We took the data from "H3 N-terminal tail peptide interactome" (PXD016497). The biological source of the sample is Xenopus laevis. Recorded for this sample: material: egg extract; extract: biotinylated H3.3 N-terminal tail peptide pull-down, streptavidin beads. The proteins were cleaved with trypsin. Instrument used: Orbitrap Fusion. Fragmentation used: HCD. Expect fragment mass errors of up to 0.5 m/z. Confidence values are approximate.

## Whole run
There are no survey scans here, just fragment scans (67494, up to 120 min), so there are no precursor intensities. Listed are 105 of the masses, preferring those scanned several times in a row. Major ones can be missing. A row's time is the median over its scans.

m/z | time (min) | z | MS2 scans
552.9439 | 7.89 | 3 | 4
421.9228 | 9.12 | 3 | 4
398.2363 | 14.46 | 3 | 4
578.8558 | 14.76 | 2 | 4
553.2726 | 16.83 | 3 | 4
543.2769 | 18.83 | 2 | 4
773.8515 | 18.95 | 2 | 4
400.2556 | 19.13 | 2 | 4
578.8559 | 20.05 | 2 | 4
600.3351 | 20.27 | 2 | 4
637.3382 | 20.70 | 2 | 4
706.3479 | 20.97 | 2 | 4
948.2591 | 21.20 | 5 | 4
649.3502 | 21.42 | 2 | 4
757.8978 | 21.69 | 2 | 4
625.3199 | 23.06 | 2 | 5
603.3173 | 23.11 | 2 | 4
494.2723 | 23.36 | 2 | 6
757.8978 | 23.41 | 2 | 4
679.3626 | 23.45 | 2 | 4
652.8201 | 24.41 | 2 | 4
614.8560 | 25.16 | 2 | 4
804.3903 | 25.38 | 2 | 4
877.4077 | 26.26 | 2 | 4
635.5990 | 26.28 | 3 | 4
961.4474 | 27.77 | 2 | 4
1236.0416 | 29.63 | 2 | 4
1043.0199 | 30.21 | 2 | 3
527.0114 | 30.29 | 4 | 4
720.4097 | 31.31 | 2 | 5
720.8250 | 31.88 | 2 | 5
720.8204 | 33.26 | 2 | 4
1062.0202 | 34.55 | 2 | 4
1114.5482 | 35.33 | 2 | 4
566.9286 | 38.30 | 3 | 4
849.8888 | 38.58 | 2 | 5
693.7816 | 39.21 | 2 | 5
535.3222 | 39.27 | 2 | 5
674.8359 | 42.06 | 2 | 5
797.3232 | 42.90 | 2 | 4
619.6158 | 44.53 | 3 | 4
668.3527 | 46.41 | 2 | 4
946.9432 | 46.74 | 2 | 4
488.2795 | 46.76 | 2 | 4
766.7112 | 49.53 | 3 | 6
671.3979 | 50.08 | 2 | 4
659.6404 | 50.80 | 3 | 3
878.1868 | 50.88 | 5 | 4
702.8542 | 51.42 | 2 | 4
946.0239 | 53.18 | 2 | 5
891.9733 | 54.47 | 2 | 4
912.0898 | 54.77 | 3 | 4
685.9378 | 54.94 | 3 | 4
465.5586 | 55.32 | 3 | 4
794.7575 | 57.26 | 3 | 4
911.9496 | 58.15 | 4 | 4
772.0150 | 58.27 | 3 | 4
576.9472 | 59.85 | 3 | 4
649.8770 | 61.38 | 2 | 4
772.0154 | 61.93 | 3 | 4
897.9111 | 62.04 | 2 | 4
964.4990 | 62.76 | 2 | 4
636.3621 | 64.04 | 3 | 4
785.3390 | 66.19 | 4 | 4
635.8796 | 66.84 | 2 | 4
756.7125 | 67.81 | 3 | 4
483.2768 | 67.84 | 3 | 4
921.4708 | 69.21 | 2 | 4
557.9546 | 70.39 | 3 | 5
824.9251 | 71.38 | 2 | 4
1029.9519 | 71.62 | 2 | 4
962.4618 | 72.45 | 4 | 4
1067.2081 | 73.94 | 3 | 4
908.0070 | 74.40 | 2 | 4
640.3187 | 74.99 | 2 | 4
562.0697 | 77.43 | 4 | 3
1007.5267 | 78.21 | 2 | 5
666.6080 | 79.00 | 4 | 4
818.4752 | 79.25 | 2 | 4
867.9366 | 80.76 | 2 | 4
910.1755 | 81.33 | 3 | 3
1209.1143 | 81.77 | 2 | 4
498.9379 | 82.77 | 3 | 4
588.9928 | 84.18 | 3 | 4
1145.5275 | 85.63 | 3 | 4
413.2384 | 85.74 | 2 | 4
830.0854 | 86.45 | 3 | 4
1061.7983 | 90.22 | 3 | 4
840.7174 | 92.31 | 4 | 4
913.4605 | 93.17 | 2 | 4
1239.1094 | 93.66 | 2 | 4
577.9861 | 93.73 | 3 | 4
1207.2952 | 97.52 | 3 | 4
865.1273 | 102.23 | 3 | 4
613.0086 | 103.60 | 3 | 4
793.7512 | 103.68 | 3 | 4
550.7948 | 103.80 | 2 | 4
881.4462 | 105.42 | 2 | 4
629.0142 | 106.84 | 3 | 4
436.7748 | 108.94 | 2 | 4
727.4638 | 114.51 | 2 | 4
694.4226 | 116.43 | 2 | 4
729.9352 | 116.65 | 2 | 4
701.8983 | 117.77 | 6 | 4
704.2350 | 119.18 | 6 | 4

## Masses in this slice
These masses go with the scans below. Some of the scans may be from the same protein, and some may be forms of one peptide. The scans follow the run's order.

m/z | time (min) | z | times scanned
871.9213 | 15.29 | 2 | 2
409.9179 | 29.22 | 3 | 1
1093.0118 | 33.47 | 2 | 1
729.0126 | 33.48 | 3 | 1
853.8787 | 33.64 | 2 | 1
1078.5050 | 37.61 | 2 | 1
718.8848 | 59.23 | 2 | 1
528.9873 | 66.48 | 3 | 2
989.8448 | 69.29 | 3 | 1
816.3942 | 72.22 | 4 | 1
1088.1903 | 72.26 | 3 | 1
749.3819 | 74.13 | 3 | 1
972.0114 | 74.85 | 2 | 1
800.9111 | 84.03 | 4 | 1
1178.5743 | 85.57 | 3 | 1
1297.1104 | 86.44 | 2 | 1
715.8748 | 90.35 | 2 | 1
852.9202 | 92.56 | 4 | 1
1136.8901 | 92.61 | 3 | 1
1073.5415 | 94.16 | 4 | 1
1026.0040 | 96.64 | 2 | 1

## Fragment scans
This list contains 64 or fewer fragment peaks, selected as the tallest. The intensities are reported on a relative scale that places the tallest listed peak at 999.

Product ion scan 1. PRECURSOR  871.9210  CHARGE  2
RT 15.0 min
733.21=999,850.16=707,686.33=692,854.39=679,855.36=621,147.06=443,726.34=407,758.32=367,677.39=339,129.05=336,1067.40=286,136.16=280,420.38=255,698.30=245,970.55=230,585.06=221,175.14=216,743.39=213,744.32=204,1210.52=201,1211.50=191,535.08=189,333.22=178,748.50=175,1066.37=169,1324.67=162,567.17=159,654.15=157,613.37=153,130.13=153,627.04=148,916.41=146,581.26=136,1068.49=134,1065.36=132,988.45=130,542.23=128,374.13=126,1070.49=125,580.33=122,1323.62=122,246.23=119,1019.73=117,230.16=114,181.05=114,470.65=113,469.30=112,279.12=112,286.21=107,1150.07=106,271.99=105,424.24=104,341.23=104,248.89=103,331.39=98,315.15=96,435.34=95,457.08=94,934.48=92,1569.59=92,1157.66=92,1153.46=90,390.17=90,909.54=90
Match: YDYQRQPDSGISSVK
Confidence: confident, 99%
Annotation: 129.05 -> y1-H2O | 147.06 -> y1 | 246.23 -> y2 | 279.12 -> b2 | 315.15 -> y3-H2O | 333.22 -> y3 | 420.38 -> y4 | 424.24 -> b3-H2O | 542.23 -> a4 | 677.39 -> y7 | 698.30 -> a5 | 726.34 -> b5 | 733.21 -> y13++ | 854.39 -> b6 | 934.48 -> b7-NH3 | 1066.37 -> b8 | 1153.46 -> b9 | 1210.52 -> b10 | 1211.50 -> b10 isotope | 1323.62 -> b11

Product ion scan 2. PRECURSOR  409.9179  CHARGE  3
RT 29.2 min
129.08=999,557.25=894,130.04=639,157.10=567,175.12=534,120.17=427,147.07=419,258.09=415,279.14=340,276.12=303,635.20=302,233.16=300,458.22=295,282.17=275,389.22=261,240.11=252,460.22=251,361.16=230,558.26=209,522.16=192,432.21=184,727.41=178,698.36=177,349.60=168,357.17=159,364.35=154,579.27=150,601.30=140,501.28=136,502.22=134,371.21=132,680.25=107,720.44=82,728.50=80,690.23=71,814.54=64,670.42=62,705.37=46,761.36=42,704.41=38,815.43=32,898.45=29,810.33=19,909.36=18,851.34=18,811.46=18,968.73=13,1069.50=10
Match: TVKEVLPALEK picked at isotope +1
Confidence: confident, 99%
Annotation: 129.08 -> y1-H2O | 147.07 -> y1 | 258.09 -> y2-H2O | 276.12 -> y2 | 279.14 -> y5++ or b5++ | 371.21 -> y3-H2O | 389.22 -> y3 | 458.22 -> b4 | 460.22 -> y4 | 557.25 -> y5 or b5 | 898.45 -> y8

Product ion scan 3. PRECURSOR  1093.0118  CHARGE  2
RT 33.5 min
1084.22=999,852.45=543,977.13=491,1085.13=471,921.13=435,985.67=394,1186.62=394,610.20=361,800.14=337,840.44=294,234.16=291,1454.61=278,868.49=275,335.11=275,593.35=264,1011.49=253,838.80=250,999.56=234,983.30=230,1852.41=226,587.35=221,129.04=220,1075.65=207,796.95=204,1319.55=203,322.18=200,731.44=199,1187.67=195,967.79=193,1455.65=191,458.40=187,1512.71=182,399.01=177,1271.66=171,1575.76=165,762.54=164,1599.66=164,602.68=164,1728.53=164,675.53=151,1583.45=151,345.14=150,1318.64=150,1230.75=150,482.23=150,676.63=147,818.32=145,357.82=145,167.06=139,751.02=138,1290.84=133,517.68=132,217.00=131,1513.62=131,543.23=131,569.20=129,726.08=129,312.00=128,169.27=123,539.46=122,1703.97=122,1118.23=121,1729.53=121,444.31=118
Match: SKEIESGHMFTVNDQFTSK
Confidence: confident, 99%
Annotation: 129.04 -> y1-H2O | 234.16 -> y2 | 335.11 -> y3 | 345.14 -> b3 | 458.40 -> b4 | 482.23 -> y4 | 569.20 -> b5-H2O | 587.35 -> b5 | 593.35 -> y5-NH3 | 610.20 -> y5 | 731.44 -> b7 | 800.14 -> y14++ | 840.44 -> a8 | 852.45 -> b15++ | 868.49 -> b8 | 921.13 -> y16++ | 985.67 -> y17++ | 999.56 -> b9 | 1084.22 -> p-H2O++ | 1186.62 -> y10 | 1187.67 -> y10 isotope | 1318.64 -> a12 | 1454.61 -> y12 | 1455.65 -> y12 isotope | 1575.76 -> b14 | 1703.97 -> b15

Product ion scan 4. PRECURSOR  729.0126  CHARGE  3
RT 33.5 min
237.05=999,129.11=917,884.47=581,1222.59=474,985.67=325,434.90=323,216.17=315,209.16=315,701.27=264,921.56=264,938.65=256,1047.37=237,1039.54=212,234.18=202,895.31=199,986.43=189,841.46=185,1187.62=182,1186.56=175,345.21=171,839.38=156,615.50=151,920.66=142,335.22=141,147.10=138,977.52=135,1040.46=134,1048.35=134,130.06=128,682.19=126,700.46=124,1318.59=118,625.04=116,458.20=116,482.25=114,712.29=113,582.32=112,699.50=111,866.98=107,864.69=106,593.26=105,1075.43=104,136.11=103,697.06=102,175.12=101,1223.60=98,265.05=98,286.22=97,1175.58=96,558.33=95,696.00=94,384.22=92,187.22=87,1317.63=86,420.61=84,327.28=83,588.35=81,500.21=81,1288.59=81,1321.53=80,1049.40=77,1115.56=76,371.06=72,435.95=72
The same neutral mass as scan 3, at another charge and at about the same time. The peaks in common include scan 3's b3, b4, y2, y3, y4, y10 and y17++.
Match: SKEIESGHMFTVNDQFTSK
Confidence: confident, 99%
Annotation: 129.11 -> y1-H2O | 147.10 -> y1 | 216.17 -> b2 | 234.18 -> y2 | 327.28 -> b3-H2O | 335.22 -> y3 | 345.21 -> b3 | 434.90 -> b8++ | 458.20 -> b4 | 482.25 -> y4 | 500.21 -> b9++ | 615.50 -> b11-H2O++ | 839.38 -> y7 | 864.69 -> y15++ | 985.67 -> y17++ | 1039.54 -> y9 | 1040.46 -> y9 isotope | 1186.56 -> y10 | 1317.63 -> y11

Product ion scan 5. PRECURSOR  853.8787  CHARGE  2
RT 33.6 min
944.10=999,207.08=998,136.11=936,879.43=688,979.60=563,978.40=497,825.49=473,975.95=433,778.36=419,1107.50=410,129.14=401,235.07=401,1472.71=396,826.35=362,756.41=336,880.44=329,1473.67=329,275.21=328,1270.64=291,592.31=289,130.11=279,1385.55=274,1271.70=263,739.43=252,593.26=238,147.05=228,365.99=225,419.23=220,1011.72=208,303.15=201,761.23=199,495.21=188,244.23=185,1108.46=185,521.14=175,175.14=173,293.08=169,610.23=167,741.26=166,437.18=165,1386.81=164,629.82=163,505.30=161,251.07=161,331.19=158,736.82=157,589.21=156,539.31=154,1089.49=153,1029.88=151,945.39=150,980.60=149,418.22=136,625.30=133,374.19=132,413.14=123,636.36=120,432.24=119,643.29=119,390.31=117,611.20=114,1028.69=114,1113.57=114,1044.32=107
Match: AYSDYEVTWSDDKK
Confidence: confident, 99%
Annotation: 129.14 -> y1-H2O | 136.11 -> Y immonium | 147.05 -> y1 | 207.08 -> a2 | 235.07 -> b2 | 275.21 -> y2 | 390.31 -> y3 | 419.23 -> b4-H2O | 437.18 -> b4 | 505.30 -> y4 | 592.31 -> y5 | 736.82 -> y12++ | 778.36 -> y6 | 879.43 -> y7 | 880.44 -> y7 isotope | 978.40 -> y8 | 1089.49 -> y9-H2O | 1107.50 -> y9 | 1108.46 -> y9 isotope | 1270.64 -> y10 | 1271.70 -> y10 isotope | 1385.55 -> y11 | 1472.71 -> y12 | 1473.67 -> y12 isotope

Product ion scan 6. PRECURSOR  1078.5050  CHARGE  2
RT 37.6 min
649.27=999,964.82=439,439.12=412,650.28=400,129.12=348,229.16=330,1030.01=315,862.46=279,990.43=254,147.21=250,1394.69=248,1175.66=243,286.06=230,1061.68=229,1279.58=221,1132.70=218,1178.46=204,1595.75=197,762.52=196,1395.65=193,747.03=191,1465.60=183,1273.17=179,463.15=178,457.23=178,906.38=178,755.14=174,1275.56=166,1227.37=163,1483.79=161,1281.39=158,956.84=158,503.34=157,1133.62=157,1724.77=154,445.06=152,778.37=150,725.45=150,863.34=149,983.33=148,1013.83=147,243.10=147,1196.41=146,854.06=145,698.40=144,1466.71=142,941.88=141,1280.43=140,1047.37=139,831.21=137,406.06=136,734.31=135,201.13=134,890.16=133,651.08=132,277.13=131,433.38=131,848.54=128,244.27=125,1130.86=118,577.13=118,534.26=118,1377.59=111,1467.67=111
Match: VEGFEEADTSNEAKPLYEK
Confidence: confident, 99%
Annotation: 129.12 -> y1-H2O | 147.21 -> y1 | 201.13 -> a2 | 229.16 -> b2 | 286.06 -> b3 | 433.38 -> b4 | 439.12 -> y3 | 534.26 -> a5 or y4-H2O | 649.27 -> y5 | 650.28 -> y5 isotope | 734.31 -> a7 | 848.54 -> y7 | 862.46 -> y15++ | 964.82 -> y17++ | 1047.37 -> b10-H2O | 1178.46 -> y10 | 1279.58 -> y11 | 1280.43 -> y11 isotope | 1377.59 -> y12-NH3 | 1394.69 -> y12 | 1395.65 -> y12 isotope | 1465.60 -> y13 | 1466.71 -> y13 isotope

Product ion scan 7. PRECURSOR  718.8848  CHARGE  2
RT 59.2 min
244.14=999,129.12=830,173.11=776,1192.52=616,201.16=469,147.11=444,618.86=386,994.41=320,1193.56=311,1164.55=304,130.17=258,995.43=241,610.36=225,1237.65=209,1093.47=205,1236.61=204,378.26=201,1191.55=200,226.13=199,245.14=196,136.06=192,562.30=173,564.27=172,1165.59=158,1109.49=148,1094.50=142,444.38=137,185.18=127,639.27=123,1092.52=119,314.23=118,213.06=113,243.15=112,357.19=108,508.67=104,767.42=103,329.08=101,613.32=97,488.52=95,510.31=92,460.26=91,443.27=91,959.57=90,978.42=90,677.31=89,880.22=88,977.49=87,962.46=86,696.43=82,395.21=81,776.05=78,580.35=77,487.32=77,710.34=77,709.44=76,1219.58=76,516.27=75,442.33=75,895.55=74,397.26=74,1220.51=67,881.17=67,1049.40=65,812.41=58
Match: SILENLKEDFTK
Confidence: confident, 99%
Annotation: 129.12 -> y1-H2O | 147.11 -> y1 | 173.11 -> a2 | 201.16 -> b2 | 314.23 -> b3 | 378.26 -> y3-NH3 | 395.21 -> y3 | 443.27 -> b4 | 510.31 -> y4 | 562.30 -> y9++ | 618.86 -> y10++ | 639.27 -> y5 | 767.42 -> y6 | 880.22 -> y7 | 977.49 -> y8-NH3 | 994.41 -> y8 | 995.43 -> y8 isotope | 1219.58 -> y10-NH3 | 1220.51 -> y10-NH3 isotope | 1236.61 -> y10

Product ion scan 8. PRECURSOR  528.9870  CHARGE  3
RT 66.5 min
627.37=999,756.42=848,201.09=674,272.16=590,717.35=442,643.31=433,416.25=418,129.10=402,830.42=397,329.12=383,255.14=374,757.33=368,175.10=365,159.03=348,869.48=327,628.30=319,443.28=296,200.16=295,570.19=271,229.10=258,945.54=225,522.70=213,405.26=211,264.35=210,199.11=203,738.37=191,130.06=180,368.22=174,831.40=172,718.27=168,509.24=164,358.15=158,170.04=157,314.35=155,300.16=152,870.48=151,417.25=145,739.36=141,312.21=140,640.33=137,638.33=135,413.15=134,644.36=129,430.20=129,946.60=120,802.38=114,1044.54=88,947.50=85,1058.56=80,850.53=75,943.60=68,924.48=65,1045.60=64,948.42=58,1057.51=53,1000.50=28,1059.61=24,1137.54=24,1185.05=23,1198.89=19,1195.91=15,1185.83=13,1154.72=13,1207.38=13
Match: DILAKPPPLLPTPGR
Confidence: probable, 95%
Annotation: 175.10 -> y1 | 201.09 -> a2 | 229.10 -> b2 | 264.35 -> y5++ | 312.21 -> y3-NH3 | 329.12 -> y3 | 368.22 -> b7++ or y7-H2O++ | 413.15 -> b4 or y4-NH3 | 430.20 -> y4 | 509.24 -> y5-H2O | 522.70 -> y10++ | 638.33 -> b6 | 640.33 -> y6 | 850.53 -> y8 | 945.54 -> b9 | 946.60 -> b9 isotope | 1044.54 -> y10 | 1045.60 -> y10 isotope | 1058.56 -> b10 | 1059.61 -> b10 isotope | 1137.54 -> b11-H2O

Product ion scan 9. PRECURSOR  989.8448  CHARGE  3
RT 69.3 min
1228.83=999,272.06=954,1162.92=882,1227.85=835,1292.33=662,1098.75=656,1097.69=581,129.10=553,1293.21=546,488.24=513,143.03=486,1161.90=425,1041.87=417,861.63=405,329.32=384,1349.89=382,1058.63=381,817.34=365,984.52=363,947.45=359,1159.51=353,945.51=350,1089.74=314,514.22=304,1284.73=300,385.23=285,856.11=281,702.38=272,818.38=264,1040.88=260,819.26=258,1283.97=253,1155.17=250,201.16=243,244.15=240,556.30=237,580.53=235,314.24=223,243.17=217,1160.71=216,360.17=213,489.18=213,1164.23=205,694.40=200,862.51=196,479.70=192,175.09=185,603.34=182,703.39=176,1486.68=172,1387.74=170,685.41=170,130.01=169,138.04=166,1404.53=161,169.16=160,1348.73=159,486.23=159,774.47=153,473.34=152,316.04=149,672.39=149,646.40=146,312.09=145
Match: AAELEMELNEHTLVIDTLKDVDQGRK
Confidence: confident, 99%
Annotation: 129.10 -> y1-H2O | 143.03 -> b2 | 244.15 -> a3 | 272.06 -> b3 | 360.17 -> y3 | 385.23 -> b4 | 473.34 -> y8++ | 486.23 -> a5 | 488.24 -> y4 | 489.18 -> y4 isotope | 514.22 -> b5 | 580.53 -> y10++ | 603.34 -> y5 | 694.40 -> y12++ or y18+++ | 702.38 -> y6 | 817.34 -> y7 | 945.51 -> y8 | 1040.88 -> y18++ | 1058.63 -> y9 | 1097.69 -> y19++ | 1159.51 -> y10 | 1160.71 -> y10 isotope | 1161.90 -> y20++ | 1227.85 -> y21++ | 1292.33 -> y22++ | 1348.73 -> y23++ | 1387.74 -> y12 | 1486.68 -> y13

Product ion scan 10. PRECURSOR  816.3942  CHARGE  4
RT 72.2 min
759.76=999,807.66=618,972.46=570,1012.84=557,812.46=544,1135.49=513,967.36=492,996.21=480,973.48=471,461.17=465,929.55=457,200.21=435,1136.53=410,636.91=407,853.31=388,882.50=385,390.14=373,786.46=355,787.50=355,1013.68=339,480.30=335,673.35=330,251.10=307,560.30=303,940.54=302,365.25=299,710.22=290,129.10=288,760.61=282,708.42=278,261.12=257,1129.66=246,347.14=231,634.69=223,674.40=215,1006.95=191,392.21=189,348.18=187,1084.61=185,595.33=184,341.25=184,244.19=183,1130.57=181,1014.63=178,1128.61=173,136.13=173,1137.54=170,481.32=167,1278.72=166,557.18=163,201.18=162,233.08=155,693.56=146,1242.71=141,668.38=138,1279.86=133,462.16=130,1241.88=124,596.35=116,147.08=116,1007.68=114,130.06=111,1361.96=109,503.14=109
Match: NIHLDNPYDINRAPDELHYTYLDTFGR
Confidence: probable, 90%
Annotation: 136.13 -> Y immonium | 200.21 -> a2 | 347.14 -> b3-H2O | 365.25 -> b3 | 480.30 -> y4 | 595.33 -> y5 | 636.91 -> y10++ | 693.56 -> y11++ | 708.42 -> y6 | 710.22 -> b18+++ | 786.46 -> b7-H2O | 967.36 -> b8 | 972.46 -> y8 | 996.21 -> b17++ | 1012.84 -> y25+++ | 1135.49 -> y9 | 1136.53 -> y9 isotope | 1278.72 -> y21++

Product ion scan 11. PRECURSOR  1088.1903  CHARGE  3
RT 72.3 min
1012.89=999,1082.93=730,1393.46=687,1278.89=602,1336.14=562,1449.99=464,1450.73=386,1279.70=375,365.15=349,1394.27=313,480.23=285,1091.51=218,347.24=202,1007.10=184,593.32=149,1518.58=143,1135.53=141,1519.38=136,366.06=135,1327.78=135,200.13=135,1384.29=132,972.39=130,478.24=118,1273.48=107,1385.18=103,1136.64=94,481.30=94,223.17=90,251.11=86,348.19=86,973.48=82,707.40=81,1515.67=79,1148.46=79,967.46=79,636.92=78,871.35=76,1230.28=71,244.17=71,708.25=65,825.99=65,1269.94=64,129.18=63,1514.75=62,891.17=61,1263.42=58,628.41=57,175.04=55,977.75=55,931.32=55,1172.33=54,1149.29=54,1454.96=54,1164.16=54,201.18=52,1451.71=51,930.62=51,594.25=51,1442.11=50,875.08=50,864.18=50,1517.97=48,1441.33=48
The same neutral mass as scan 10, at another charge and at about the same time. Shared peaks include scan 10's b3, b8, y4, y8, y9, y10++, y21++ and y25+++.
Match: NIHLDNPYDINRAPDELHYTYLDTFGR
Confidence: confident, 99%
Annotation: 175.04 -> y1 | 200.13 -> a2 | 347.24 -> b3-H2O | 365.15 -> b3 | 478.24 -> b4 | 480.23 -> y4 | 481.30 -> y4 isotope | 593.32 -> b5 | 594.25 -> b5 isotope | 636.92 -> y10++ | 707.40 -> b6 | 864.18 -> y14++ | 871.35 -> y7 | 875.08 -> b15++ | 930.62 -> b16-H2O++ | 967.46 -> b8 | 972.39 -> y8 | 973.48 -> y8 isotope | 977.75 -> y16++ | 1012.89 -> y25+++ | 1091.51 -> y18++ | 1135.53 -> y9 | 1136.64 -> y9 isotope | 1148.46 -> y19++ | 1230.28 -> y20++ | 1278.89 -> y21++ | 1384.29 -> y23-H2O++ | 1393.46 -> y23++ | 1449.99 -> y24++ | 1514.75 -> y12 | 1518.58 -> y25++

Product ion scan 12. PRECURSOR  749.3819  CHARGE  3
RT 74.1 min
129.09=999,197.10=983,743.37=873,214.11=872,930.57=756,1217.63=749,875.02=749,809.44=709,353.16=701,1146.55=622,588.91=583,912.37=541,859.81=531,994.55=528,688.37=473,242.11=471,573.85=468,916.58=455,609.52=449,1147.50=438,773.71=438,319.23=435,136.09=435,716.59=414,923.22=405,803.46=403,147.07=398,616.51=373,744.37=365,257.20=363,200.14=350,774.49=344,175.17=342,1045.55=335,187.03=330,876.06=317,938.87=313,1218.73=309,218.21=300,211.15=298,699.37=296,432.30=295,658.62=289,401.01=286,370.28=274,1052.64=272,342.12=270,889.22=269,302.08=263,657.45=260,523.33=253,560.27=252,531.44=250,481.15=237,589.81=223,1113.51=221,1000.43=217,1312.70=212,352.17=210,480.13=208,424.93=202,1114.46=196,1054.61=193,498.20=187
Match: QIQQMADDVATELDKQLTAK
Confidence: confident, 99%
Annotation: 129.09 -> y1-H2O | 147.07 -> y1 | 200.14 -> y2-H2O | 214.11 -> a2 | 218.21 -> y2 | 242.11 -> b2 | 302.08 -> y3-NH3 | 319.23 -> y3 | 342.12 -> a3 | 352.17 -> b3-H2O | 353.16 -> b3-NH3 | 370.28 -> b3 | 432.30 -> y4 | 480.13 -> b4-H2O | 481.15 -> b4-NH3 | 498.20 -> b4 | 523.33 -> y9++ | 560.27 -> y5 | 573.85 -> y10++ | 609.52 -> y11++ | 658.62 -> y12++ | 688.37 -> y6 | 716.59 -> y13++ | 743.37 -> p-H2O+++ | 773.71 -> y14++ | 803.46 -> y7 | 809.44 -> y15++ | 875.02 -> y16++ | 912.37 -> b8-H2O | 916.58 -> y8 | 938.87 -> y17++ | 1045.55 -> y9 | 1146.55 -> y10 | 1147.50 -> y10 isotope | 1217.63 -> y11 | 1218.73 -> y11 isotope

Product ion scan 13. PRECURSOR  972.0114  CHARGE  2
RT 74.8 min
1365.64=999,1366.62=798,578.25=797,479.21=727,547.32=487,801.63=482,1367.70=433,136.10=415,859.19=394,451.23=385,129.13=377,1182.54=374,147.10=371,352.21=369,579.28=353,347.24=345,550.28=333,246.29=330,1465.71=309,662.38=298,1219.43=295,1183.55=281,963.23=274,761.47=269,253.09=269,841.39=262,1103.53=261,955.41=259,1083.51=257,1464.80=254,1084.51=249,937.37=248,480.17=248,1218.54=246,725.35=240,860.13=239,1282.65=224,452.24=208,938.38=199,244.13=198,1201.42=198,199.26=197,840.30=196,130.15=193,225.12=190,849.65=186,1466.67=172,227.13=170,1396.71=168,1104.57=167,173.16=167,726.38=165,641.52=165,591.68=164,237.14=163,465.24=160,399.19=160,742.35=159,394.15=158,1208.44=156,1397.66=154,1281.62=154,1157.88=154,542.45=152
Match: LIDHVFDDQVVDSLTVK
Confidence: confident, 99%
Annotation: 129.13 -> y1-H2O | 147.10 -> y1 | 199.26 -> a2 | 227.13 -> b2 | 246.29 -> y2 | 347.24 -> y3 | 451.23 -> a4 | 479.21 -> b4 | 480.17 -> b4 isotope | 542.45 -> b9++ | 547.32 -> y5 | 550.28 -> a5 | 578.25 -> b5 | 579.28 -> b5 isotope | 641.52 -> b11++ | 662.38 -> y6 | 725.35 -> b6 | 742.35 -> b13++ | 761.47 -> y7 | 801.63 -> y14++ | 840.30 -> b7 | 859.19 -> y15++ | 937.37 -> b8-H2O | 955.41 -> b8 | 963.23 -> p-H2O++ | 1083.51 -> b9 | 1103.53 -> y10 | 1104.57 -> y10 isotope | 1182.54 -> b10 | 1183.55 -> b10 isotope | 1218.54 -> y11 | 1281.62 -> b11 | 1365.64 -> y12 | 1366.62 -> y12 isotope | 1396.71 -> b12 | 1397.66 -> b12 isotope | 1464.80 -> y13 | 1465.71 -> b13-H2O

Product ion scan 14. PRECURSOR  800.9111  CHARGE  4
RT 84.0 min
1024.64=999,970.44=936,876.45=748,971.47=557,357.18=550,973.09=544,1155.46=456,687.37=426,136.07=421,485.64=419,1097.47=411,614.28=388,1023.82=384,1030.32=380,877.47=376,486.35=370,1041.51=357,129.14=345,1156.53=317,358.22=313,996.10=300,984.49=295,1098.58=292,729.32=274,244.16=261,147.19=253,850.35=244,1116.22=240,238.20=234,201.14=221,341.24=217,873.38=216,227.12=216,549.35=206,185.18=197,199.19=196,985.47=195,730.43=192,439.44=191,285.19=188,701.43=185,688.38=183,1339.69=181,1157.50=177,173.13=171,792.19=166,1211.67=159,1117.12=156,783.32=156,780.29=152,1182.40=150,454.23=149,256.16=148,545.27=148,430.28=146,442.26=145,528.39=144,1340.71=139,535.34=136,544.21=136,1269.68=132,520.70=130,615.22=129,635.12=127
Match: LGNPTRSEELIEYGPFKDIAPWSQDPLK
Confidence: confident, 99%
Annotation: 129.14 -> y1-H2O | 136.07 -> Y immonium | 147.19 -> y1 | 285.19 -> b3 | 357.18 -> y3 | 454.23 -> y4-H2O | 485.64 -> y8++ | 549.35 -> b10++ | 687.37 -> y6 | 688.38 -> y6 isotope | 780.29 -> b14++ | 850.35 -> y15++ | 873.38 -> y7 | 970.44 -> y8 | 971.47 -> y8 isotope | 973.09 -> y25+++ | 984.49 -> b9 | 985.47 -> b9 isotope | 996.10 -> y17++ | 1041.51 -> y9 | 1097.47 -> b10 | 1098.58 -> b10 isotope | 1116.22 -> b20++ | 1269.68 -> y11 | 1339.69 -> b12 | 1340.71 -> b12 isotope

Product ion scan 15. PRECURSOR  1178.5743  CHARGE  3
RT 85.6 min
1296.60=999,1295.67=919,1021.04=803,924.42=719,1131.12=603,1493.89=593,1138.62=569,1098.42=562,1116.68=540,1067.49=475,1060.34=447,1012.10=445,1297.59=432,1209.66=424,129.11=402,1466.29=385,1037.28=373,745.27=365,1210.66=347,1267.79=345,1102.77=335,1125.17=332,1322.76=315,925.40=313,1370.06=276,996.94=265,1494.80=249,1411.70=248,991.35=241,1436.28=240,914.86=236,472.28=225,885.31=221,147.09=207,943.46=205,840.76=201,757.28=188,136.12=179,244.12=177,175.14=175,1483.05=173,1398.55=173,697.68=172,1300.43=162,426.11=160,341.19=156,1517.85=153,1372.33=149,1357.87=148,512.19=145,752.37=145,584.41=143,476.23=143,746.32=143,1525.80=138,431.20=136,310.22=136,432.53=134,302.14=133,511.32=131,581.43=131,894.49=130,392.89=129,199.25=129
Match: TSLLGERPSAGLLPTPGFEQADPTEEDVNAMYK
Confidence: confident, 98%
Annotation: 129.11 -> y1-H2O | 136.12 -> Y immonium | 147.09 -> y1 | 302.14 -> b3 | 310.22 -> y2 | 472.28 -> b5 | 512.19 -> y4 | 757.28 -> b7 | 924.42 -> b9-NH3 | 925.40 -> b9-NH3 isotope | 1021.04 -> y18++ | 1098.42 -> y9 | 1209.66 -> b24-H2O++ | 1295.67 -> b13 | 1296.60 -> y11 | 1297.59 -> y11 isotope | 1411.70 -> y12 | 1493.89 -> b15 | 1494.80 -> b15 isotope

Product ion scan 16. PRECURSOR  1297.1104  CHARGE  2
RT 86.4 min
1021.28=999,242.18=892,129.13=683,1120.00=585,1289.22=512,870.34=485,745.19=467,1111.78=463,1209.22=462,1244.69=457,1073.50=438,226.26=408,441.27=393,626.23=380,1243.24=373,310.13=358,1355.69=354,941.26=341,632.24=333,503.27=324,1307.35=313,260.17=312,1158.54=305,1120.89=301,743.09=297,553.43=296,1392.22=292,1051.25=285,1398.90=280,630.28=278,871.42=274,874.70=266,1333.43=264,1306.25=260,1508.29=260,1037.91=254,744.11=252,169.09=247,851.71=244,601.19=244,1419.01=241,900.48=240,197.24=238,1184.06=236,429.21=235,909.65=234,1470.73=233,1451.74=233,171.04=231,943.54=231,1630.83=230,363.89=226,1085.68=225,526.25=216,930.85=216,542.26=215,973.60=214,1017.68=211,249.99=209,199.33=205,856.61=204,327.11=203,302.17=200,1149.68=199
Relative to scan 15, the neutral mass is about 940.49 Da lighter. The peaks in common include scan 15's y2 and y18++. Shifted by that mass: that scan's b15 to 553.43 (b6 here).
Match: AGLLPTPGFEQADPTEEDVNAMYK
Confidence: probable, 90%
Annotation: 129.13 -> b2 | 242.18 -> b3 | 310.13 -> y2 | 441.27 -> y3 | 553.43 -> b6 | 626.23 -> y5 | 870.34 -> y15++ | 1021.28 -> y18++ | 1111.78 -> b11 | 1120.00 -> y20++

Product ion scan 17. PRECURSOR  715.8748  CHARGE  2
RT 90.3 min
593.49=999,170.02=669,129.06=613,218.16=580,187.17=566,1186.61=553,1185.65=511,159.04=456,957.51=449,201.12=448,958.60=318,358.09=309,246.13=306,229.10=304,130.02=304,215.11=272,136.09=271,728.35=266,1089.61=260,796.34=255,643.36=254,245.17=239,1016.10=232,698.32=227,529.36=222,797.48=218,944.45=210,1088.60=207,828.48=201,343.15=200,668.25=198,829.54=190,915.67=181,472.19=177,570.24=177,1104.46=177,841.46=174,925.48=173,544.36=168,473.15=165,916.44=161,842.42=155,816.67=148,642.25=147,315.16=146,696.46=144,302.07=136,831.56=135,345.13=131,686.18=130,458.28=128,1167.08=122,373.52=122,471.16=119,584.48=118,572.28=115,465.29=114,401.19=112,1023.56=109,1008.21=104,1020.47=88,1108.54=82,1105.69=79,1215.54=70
Match: NMPMEDALALVVK
Confidence: confident, 99%
Annotation: 129.06 -> y1-H2O | 218.16 -> a2 | 229.10 -> b2-NH3 or y2-NH3 | 246.13 -> y2 or b2 | 315.16 -> a3 | 343.15 -> b3 | 345.13 -> y3 | 458.28 -> y4 | 529.36 -> y5 | 593.49 -> y11++ | 696.46 -> y7-NH3 | 828.48 -> y8 | 957.51 -> y9 | 958.60 -> y9 isotope | 1088.60 -> y10 | 1185.65 -> y11

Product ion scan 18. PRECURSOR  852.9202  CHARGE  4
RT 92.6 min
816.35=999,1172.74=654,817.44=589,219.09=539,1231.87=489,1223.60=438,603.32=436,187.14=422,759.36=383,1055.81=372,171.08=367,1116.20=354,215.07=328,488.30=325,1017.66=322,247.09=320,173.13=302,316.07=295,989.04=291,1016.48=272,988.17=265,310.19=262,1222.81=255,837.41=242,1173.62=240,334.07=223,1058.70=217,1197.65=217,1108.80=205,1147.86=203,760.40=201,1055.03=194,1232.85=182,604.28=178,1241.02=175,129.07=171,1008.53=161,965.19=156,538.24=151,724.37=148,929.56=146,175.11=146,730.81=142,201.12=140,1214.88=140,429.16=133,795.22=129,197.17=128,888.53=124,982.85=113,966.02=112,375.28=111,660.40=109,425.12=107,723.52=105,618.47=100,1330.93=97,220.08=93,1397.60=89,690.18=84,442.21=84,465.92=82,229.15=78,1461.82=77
Match: DMSISNTTMDEFRQHLQTTGVSLGGVDLTVR
Confidence: confident, 99%
Annotation: 175.11 -> y1 | 219.09 -> a2 | 229.15 -> b2-H2O | 247.09 -> b2 | 316.07 -> b3-H2O | 334.07 -> b3 | 375.28 -> y3 | 429.16 -> b4-H2O | 488.30 -> y4 | 603.32 -> y5 | 604.28 -> y5 isotope | 759.36 -> y7 | 760.40 -> y7 isotope | 816.35 -> y8 | 817.44 -> y8 isotope | 888.53 -> b15-H2O++ | 929.56 -> y9 | 988.17 -> y27+++ | 1016.48 -> y10 | 1017.66 -> b17++ | 1055.03 -> y29+++ | 1172.74 -> y12 | 1173.62 -> y12 isotope | 1214.88 -> y22++ | 1241.02 -> b22++ | 1330.93 -> y24++

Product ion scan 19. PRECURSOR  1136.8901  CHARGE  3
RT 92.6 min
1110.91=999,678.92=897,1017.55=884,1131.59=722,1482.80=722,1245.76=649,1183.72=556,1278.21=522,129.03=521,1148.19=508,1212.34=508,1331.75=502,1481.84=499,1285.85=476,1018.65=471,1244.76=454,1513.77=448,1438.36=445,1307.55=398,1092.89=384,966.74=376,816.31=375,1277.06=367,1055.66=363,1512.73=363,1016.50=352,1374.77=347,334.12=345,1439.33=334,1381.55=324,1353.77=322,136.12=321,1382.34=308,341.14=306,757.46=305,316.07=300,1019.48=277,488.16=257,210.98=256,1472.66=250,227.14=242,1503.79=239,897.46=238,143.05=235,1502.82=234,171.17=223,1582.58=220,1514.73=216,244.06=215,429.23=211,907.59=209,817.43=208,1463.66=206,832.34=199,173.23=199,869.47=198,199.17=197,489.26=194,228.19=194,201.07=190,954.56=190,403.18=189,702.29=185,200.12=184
Same neutral mass as scan 18, in a different charge state and at about the same time. Recurring here: scan 18's b3, y4, y8 and y10.
Match: DMSISNTTMDEFRQHLQTTGVSLGGVDLTVR
Confidence: probable, 90%
Annotation: 316.07 -> b3-H2O | 334.12 -> b3 | 429.23 -> b4-H2O | 488.16 -> y4 | 702.29 -> y6 | 816.31 -> y8 | 817.43 -> y8 isotope | 832.34 -> b8-H2O | 897.46 -> b15++ | 1016.50 -> y10 | 1092.89 -> y20++ | 1374.77 -> y14 | 1381.55 -> y25++ | 1438.36 -> y26++ | 1472.66 -> y27-H2O++ | 1481.84 -> y27++ | 1502.82 -> y15 | 1503.79 -> y15 isotope

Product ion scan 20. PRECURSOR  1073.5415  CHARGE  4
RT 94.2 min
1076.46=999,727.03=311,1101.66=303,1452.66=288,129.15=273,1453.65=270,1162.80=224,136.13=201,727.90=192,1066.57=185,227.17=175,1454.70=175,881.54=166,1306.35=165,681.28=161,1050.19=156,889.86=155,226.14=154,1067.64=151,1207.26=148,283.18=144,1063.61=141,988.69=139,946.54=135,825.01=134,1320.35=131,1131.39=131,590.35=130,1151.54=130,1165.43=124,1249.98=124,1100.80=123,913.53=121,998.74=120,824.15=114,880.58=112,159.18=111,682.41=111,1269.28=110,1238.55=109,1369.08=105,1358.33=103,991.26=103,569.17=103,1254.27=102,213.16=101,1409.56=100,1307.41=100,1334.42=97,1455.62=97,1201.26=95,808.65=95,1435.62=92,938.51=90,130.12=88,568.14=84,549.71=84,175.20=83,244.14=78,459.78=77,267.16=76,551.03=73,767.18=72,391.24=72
Match: unidentified

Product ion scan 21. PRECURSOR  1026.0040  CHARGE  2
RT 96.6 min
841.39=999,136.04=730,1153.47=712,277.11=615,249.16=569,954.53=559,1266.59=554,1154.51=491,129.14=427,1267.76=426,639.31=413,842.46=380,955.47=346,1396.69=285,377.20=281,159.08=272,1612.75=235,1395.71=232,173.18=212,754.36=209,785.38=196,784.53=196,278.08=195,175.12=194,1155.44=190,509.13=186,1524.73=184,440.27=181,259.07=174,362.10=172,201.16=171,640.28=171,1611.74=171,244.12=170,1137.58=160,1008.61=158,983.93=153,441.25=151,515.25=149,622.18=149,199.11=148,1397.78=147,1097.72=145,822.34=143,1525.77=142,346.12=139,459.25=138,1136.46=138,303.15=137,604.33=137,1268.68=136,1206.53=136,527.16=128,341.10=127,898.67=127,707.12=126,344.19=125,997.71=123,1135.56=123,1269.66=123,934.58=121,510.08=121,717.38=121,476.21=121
Match: YLYSEELQAISDYVTTR
Confidence: confident, 99%
Annotation: 175.12 -> y1 | 249.16 -> a2 | 259.07 -> b2-H2O or y2-NH3 | 277.11 -> b2 | 377.20 -> y3 | 440.27 -> b3 | 459.25 -> y4-NH3 | 476.21 -> y4 | 509.13 -> b4-H2O | 527.16 -> b4 | 639.31 -> y5 | 640.28 -> y5 isotope | 754.36 -> y6 | 785.38 -> b6 | 841.39 -> y7 | 842.46 -> y7 isotope | 954.53 -> y8 | 955.47 -> y8 isotope | 1135.56 -> y10-H2O | 1153.47 -> y10 | 1154.51 -> y10 isotope | 1266.59 -> y11 | 1267.76 -> y11 isotope | 1395.71 -> y12 | 1524.73 -> y13 | 1525.77 -> y13 isotope | 1611.74 -> y14

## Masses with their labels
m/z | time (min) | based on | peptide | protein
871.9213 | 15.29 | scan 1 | YDYQRQPDSGISSVK | rpn1.S
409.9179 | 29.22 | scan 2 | TVKEVLPALEK picked at isotope +1 | Prefoldin subunit 2 (A0A1L8F506)
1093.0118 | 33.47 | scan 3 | SKEIESGHMFTVNDQFTSK | cul3a (or a close relative)
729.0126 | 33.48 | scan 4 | SKEIESGHMFTVNDQFTSK | cul3a (or a close relative)
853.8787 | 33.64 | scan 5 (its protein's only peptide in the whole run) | AYSDYEVTWSDDKK | 14 kDa phosphohistidine phosphatase (A0A1L8GNK8) (rests on one peptide)
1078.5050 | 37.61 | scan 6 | VEGFEEADTSNEAKPLYEK | Nuclear receptor coactivator 5 isoform X1 (A0A8J0V0Y1)
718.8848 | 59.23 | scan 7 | SILENLKEDFTK | mrrf.L
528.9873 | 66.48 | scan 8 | DILAKPPPLLPTPGR | Nuclear receptor coactivator 5 isoform X1 (A0A8J0V0Y1)
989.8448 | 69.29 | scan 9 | AAELEMELNEHTLVIDTLKDVDQGRK | Prefoldin subunit 2 (A0A1L8F506)
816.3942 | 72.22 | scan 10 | NIHLDNPYDINRAPDELHYTYLDTFGR | rpn1.S
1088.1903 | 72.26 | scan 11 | NIHLDNPYDINRAPDELHYTYLDTFGR | rpn1.S
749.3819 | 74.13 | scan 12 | QIQQMADDVATELDKQLTAK | mrrf.L
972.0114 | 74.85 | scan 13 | LIDHVFDDQVVDSLTVK | rpn1.S
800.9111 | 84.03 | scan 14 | LGNPTRSEELIEYGPFKDIAPWSQDPLK | rpn1.S
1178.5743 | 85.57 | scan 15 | TSLLGERPSAGLLPTPGFEQADPTEEDVNAMYK | Nuclear receptor coactivator 5 isoform X1 (A0A8J0V0Y1)
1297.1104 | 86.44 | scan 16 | AGLLPTPGFEQADPTEEDVNAMYK | Nuclear receptor coactivator 5 isoform X1 (A0A8J0V0Y1)
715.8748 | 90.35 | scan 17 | NMPMEDALALVVK | Nuclear receptor coactivator 5 isoform X1 (A0A8J0V0Y1)
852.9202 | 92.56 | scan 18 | DMSISNTTMDEFRQHLQTTGVSLGGVDLTVR | cul3a (or a close relative)
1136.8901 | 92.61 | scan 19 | DMSISNTTMDEFRQHLQTTGVSLGGVDLTVR | cul3a (or a close relative)
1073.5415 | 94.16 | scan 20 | unassigned | -
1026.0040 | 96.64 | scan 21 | YLYSEELQAISDYVTTR | Nuclear receptor coactivator 5 isoform X1 (A0A8J0V0Y1)

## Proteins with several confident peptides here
- Scans 1, 10, 11, 13 and 14: 4 peptides of Dolichyl-diphosphooligosaccharide--protein glycosyltransferase subunit 1 (rpn1.S, Q7ZX69). These scans cover residues 176-203, 252-266, 343-359 and 368-394 of its 595 residues.
- Scans 2 and 9: 2 peptides of Prefoldin subunit 2 (LOC108700410, A0A1L8F506). These scans cover residues 62-87 and 100-110 of its 173 residues.
- Scans 3, 4, 18 and 19: 2 peptides of Cullin-3-A (cul3a, Q6DE95). These scans cover residues 476-506 and 650-668 of its 768 residues. Each could also come from a close relative.
- Scans 6, 8, 15, 16, 17 and 21: 6 peptides of Nuclear receptor coactivator 5 isoform X1 (XB5885308.L, A0A8J0V0Y1). These scans cover residues 200-212, 267-283, 287-305, 335-367 and 379-393 of its 480 residues.
- Scans 7 and 12: 2 peptides of Ribosome-recycling factor, mitochondrial (mrrf.L, A0A1L8F6I6). These scans cover residues 84-95 and 227-246 of its 252 residues.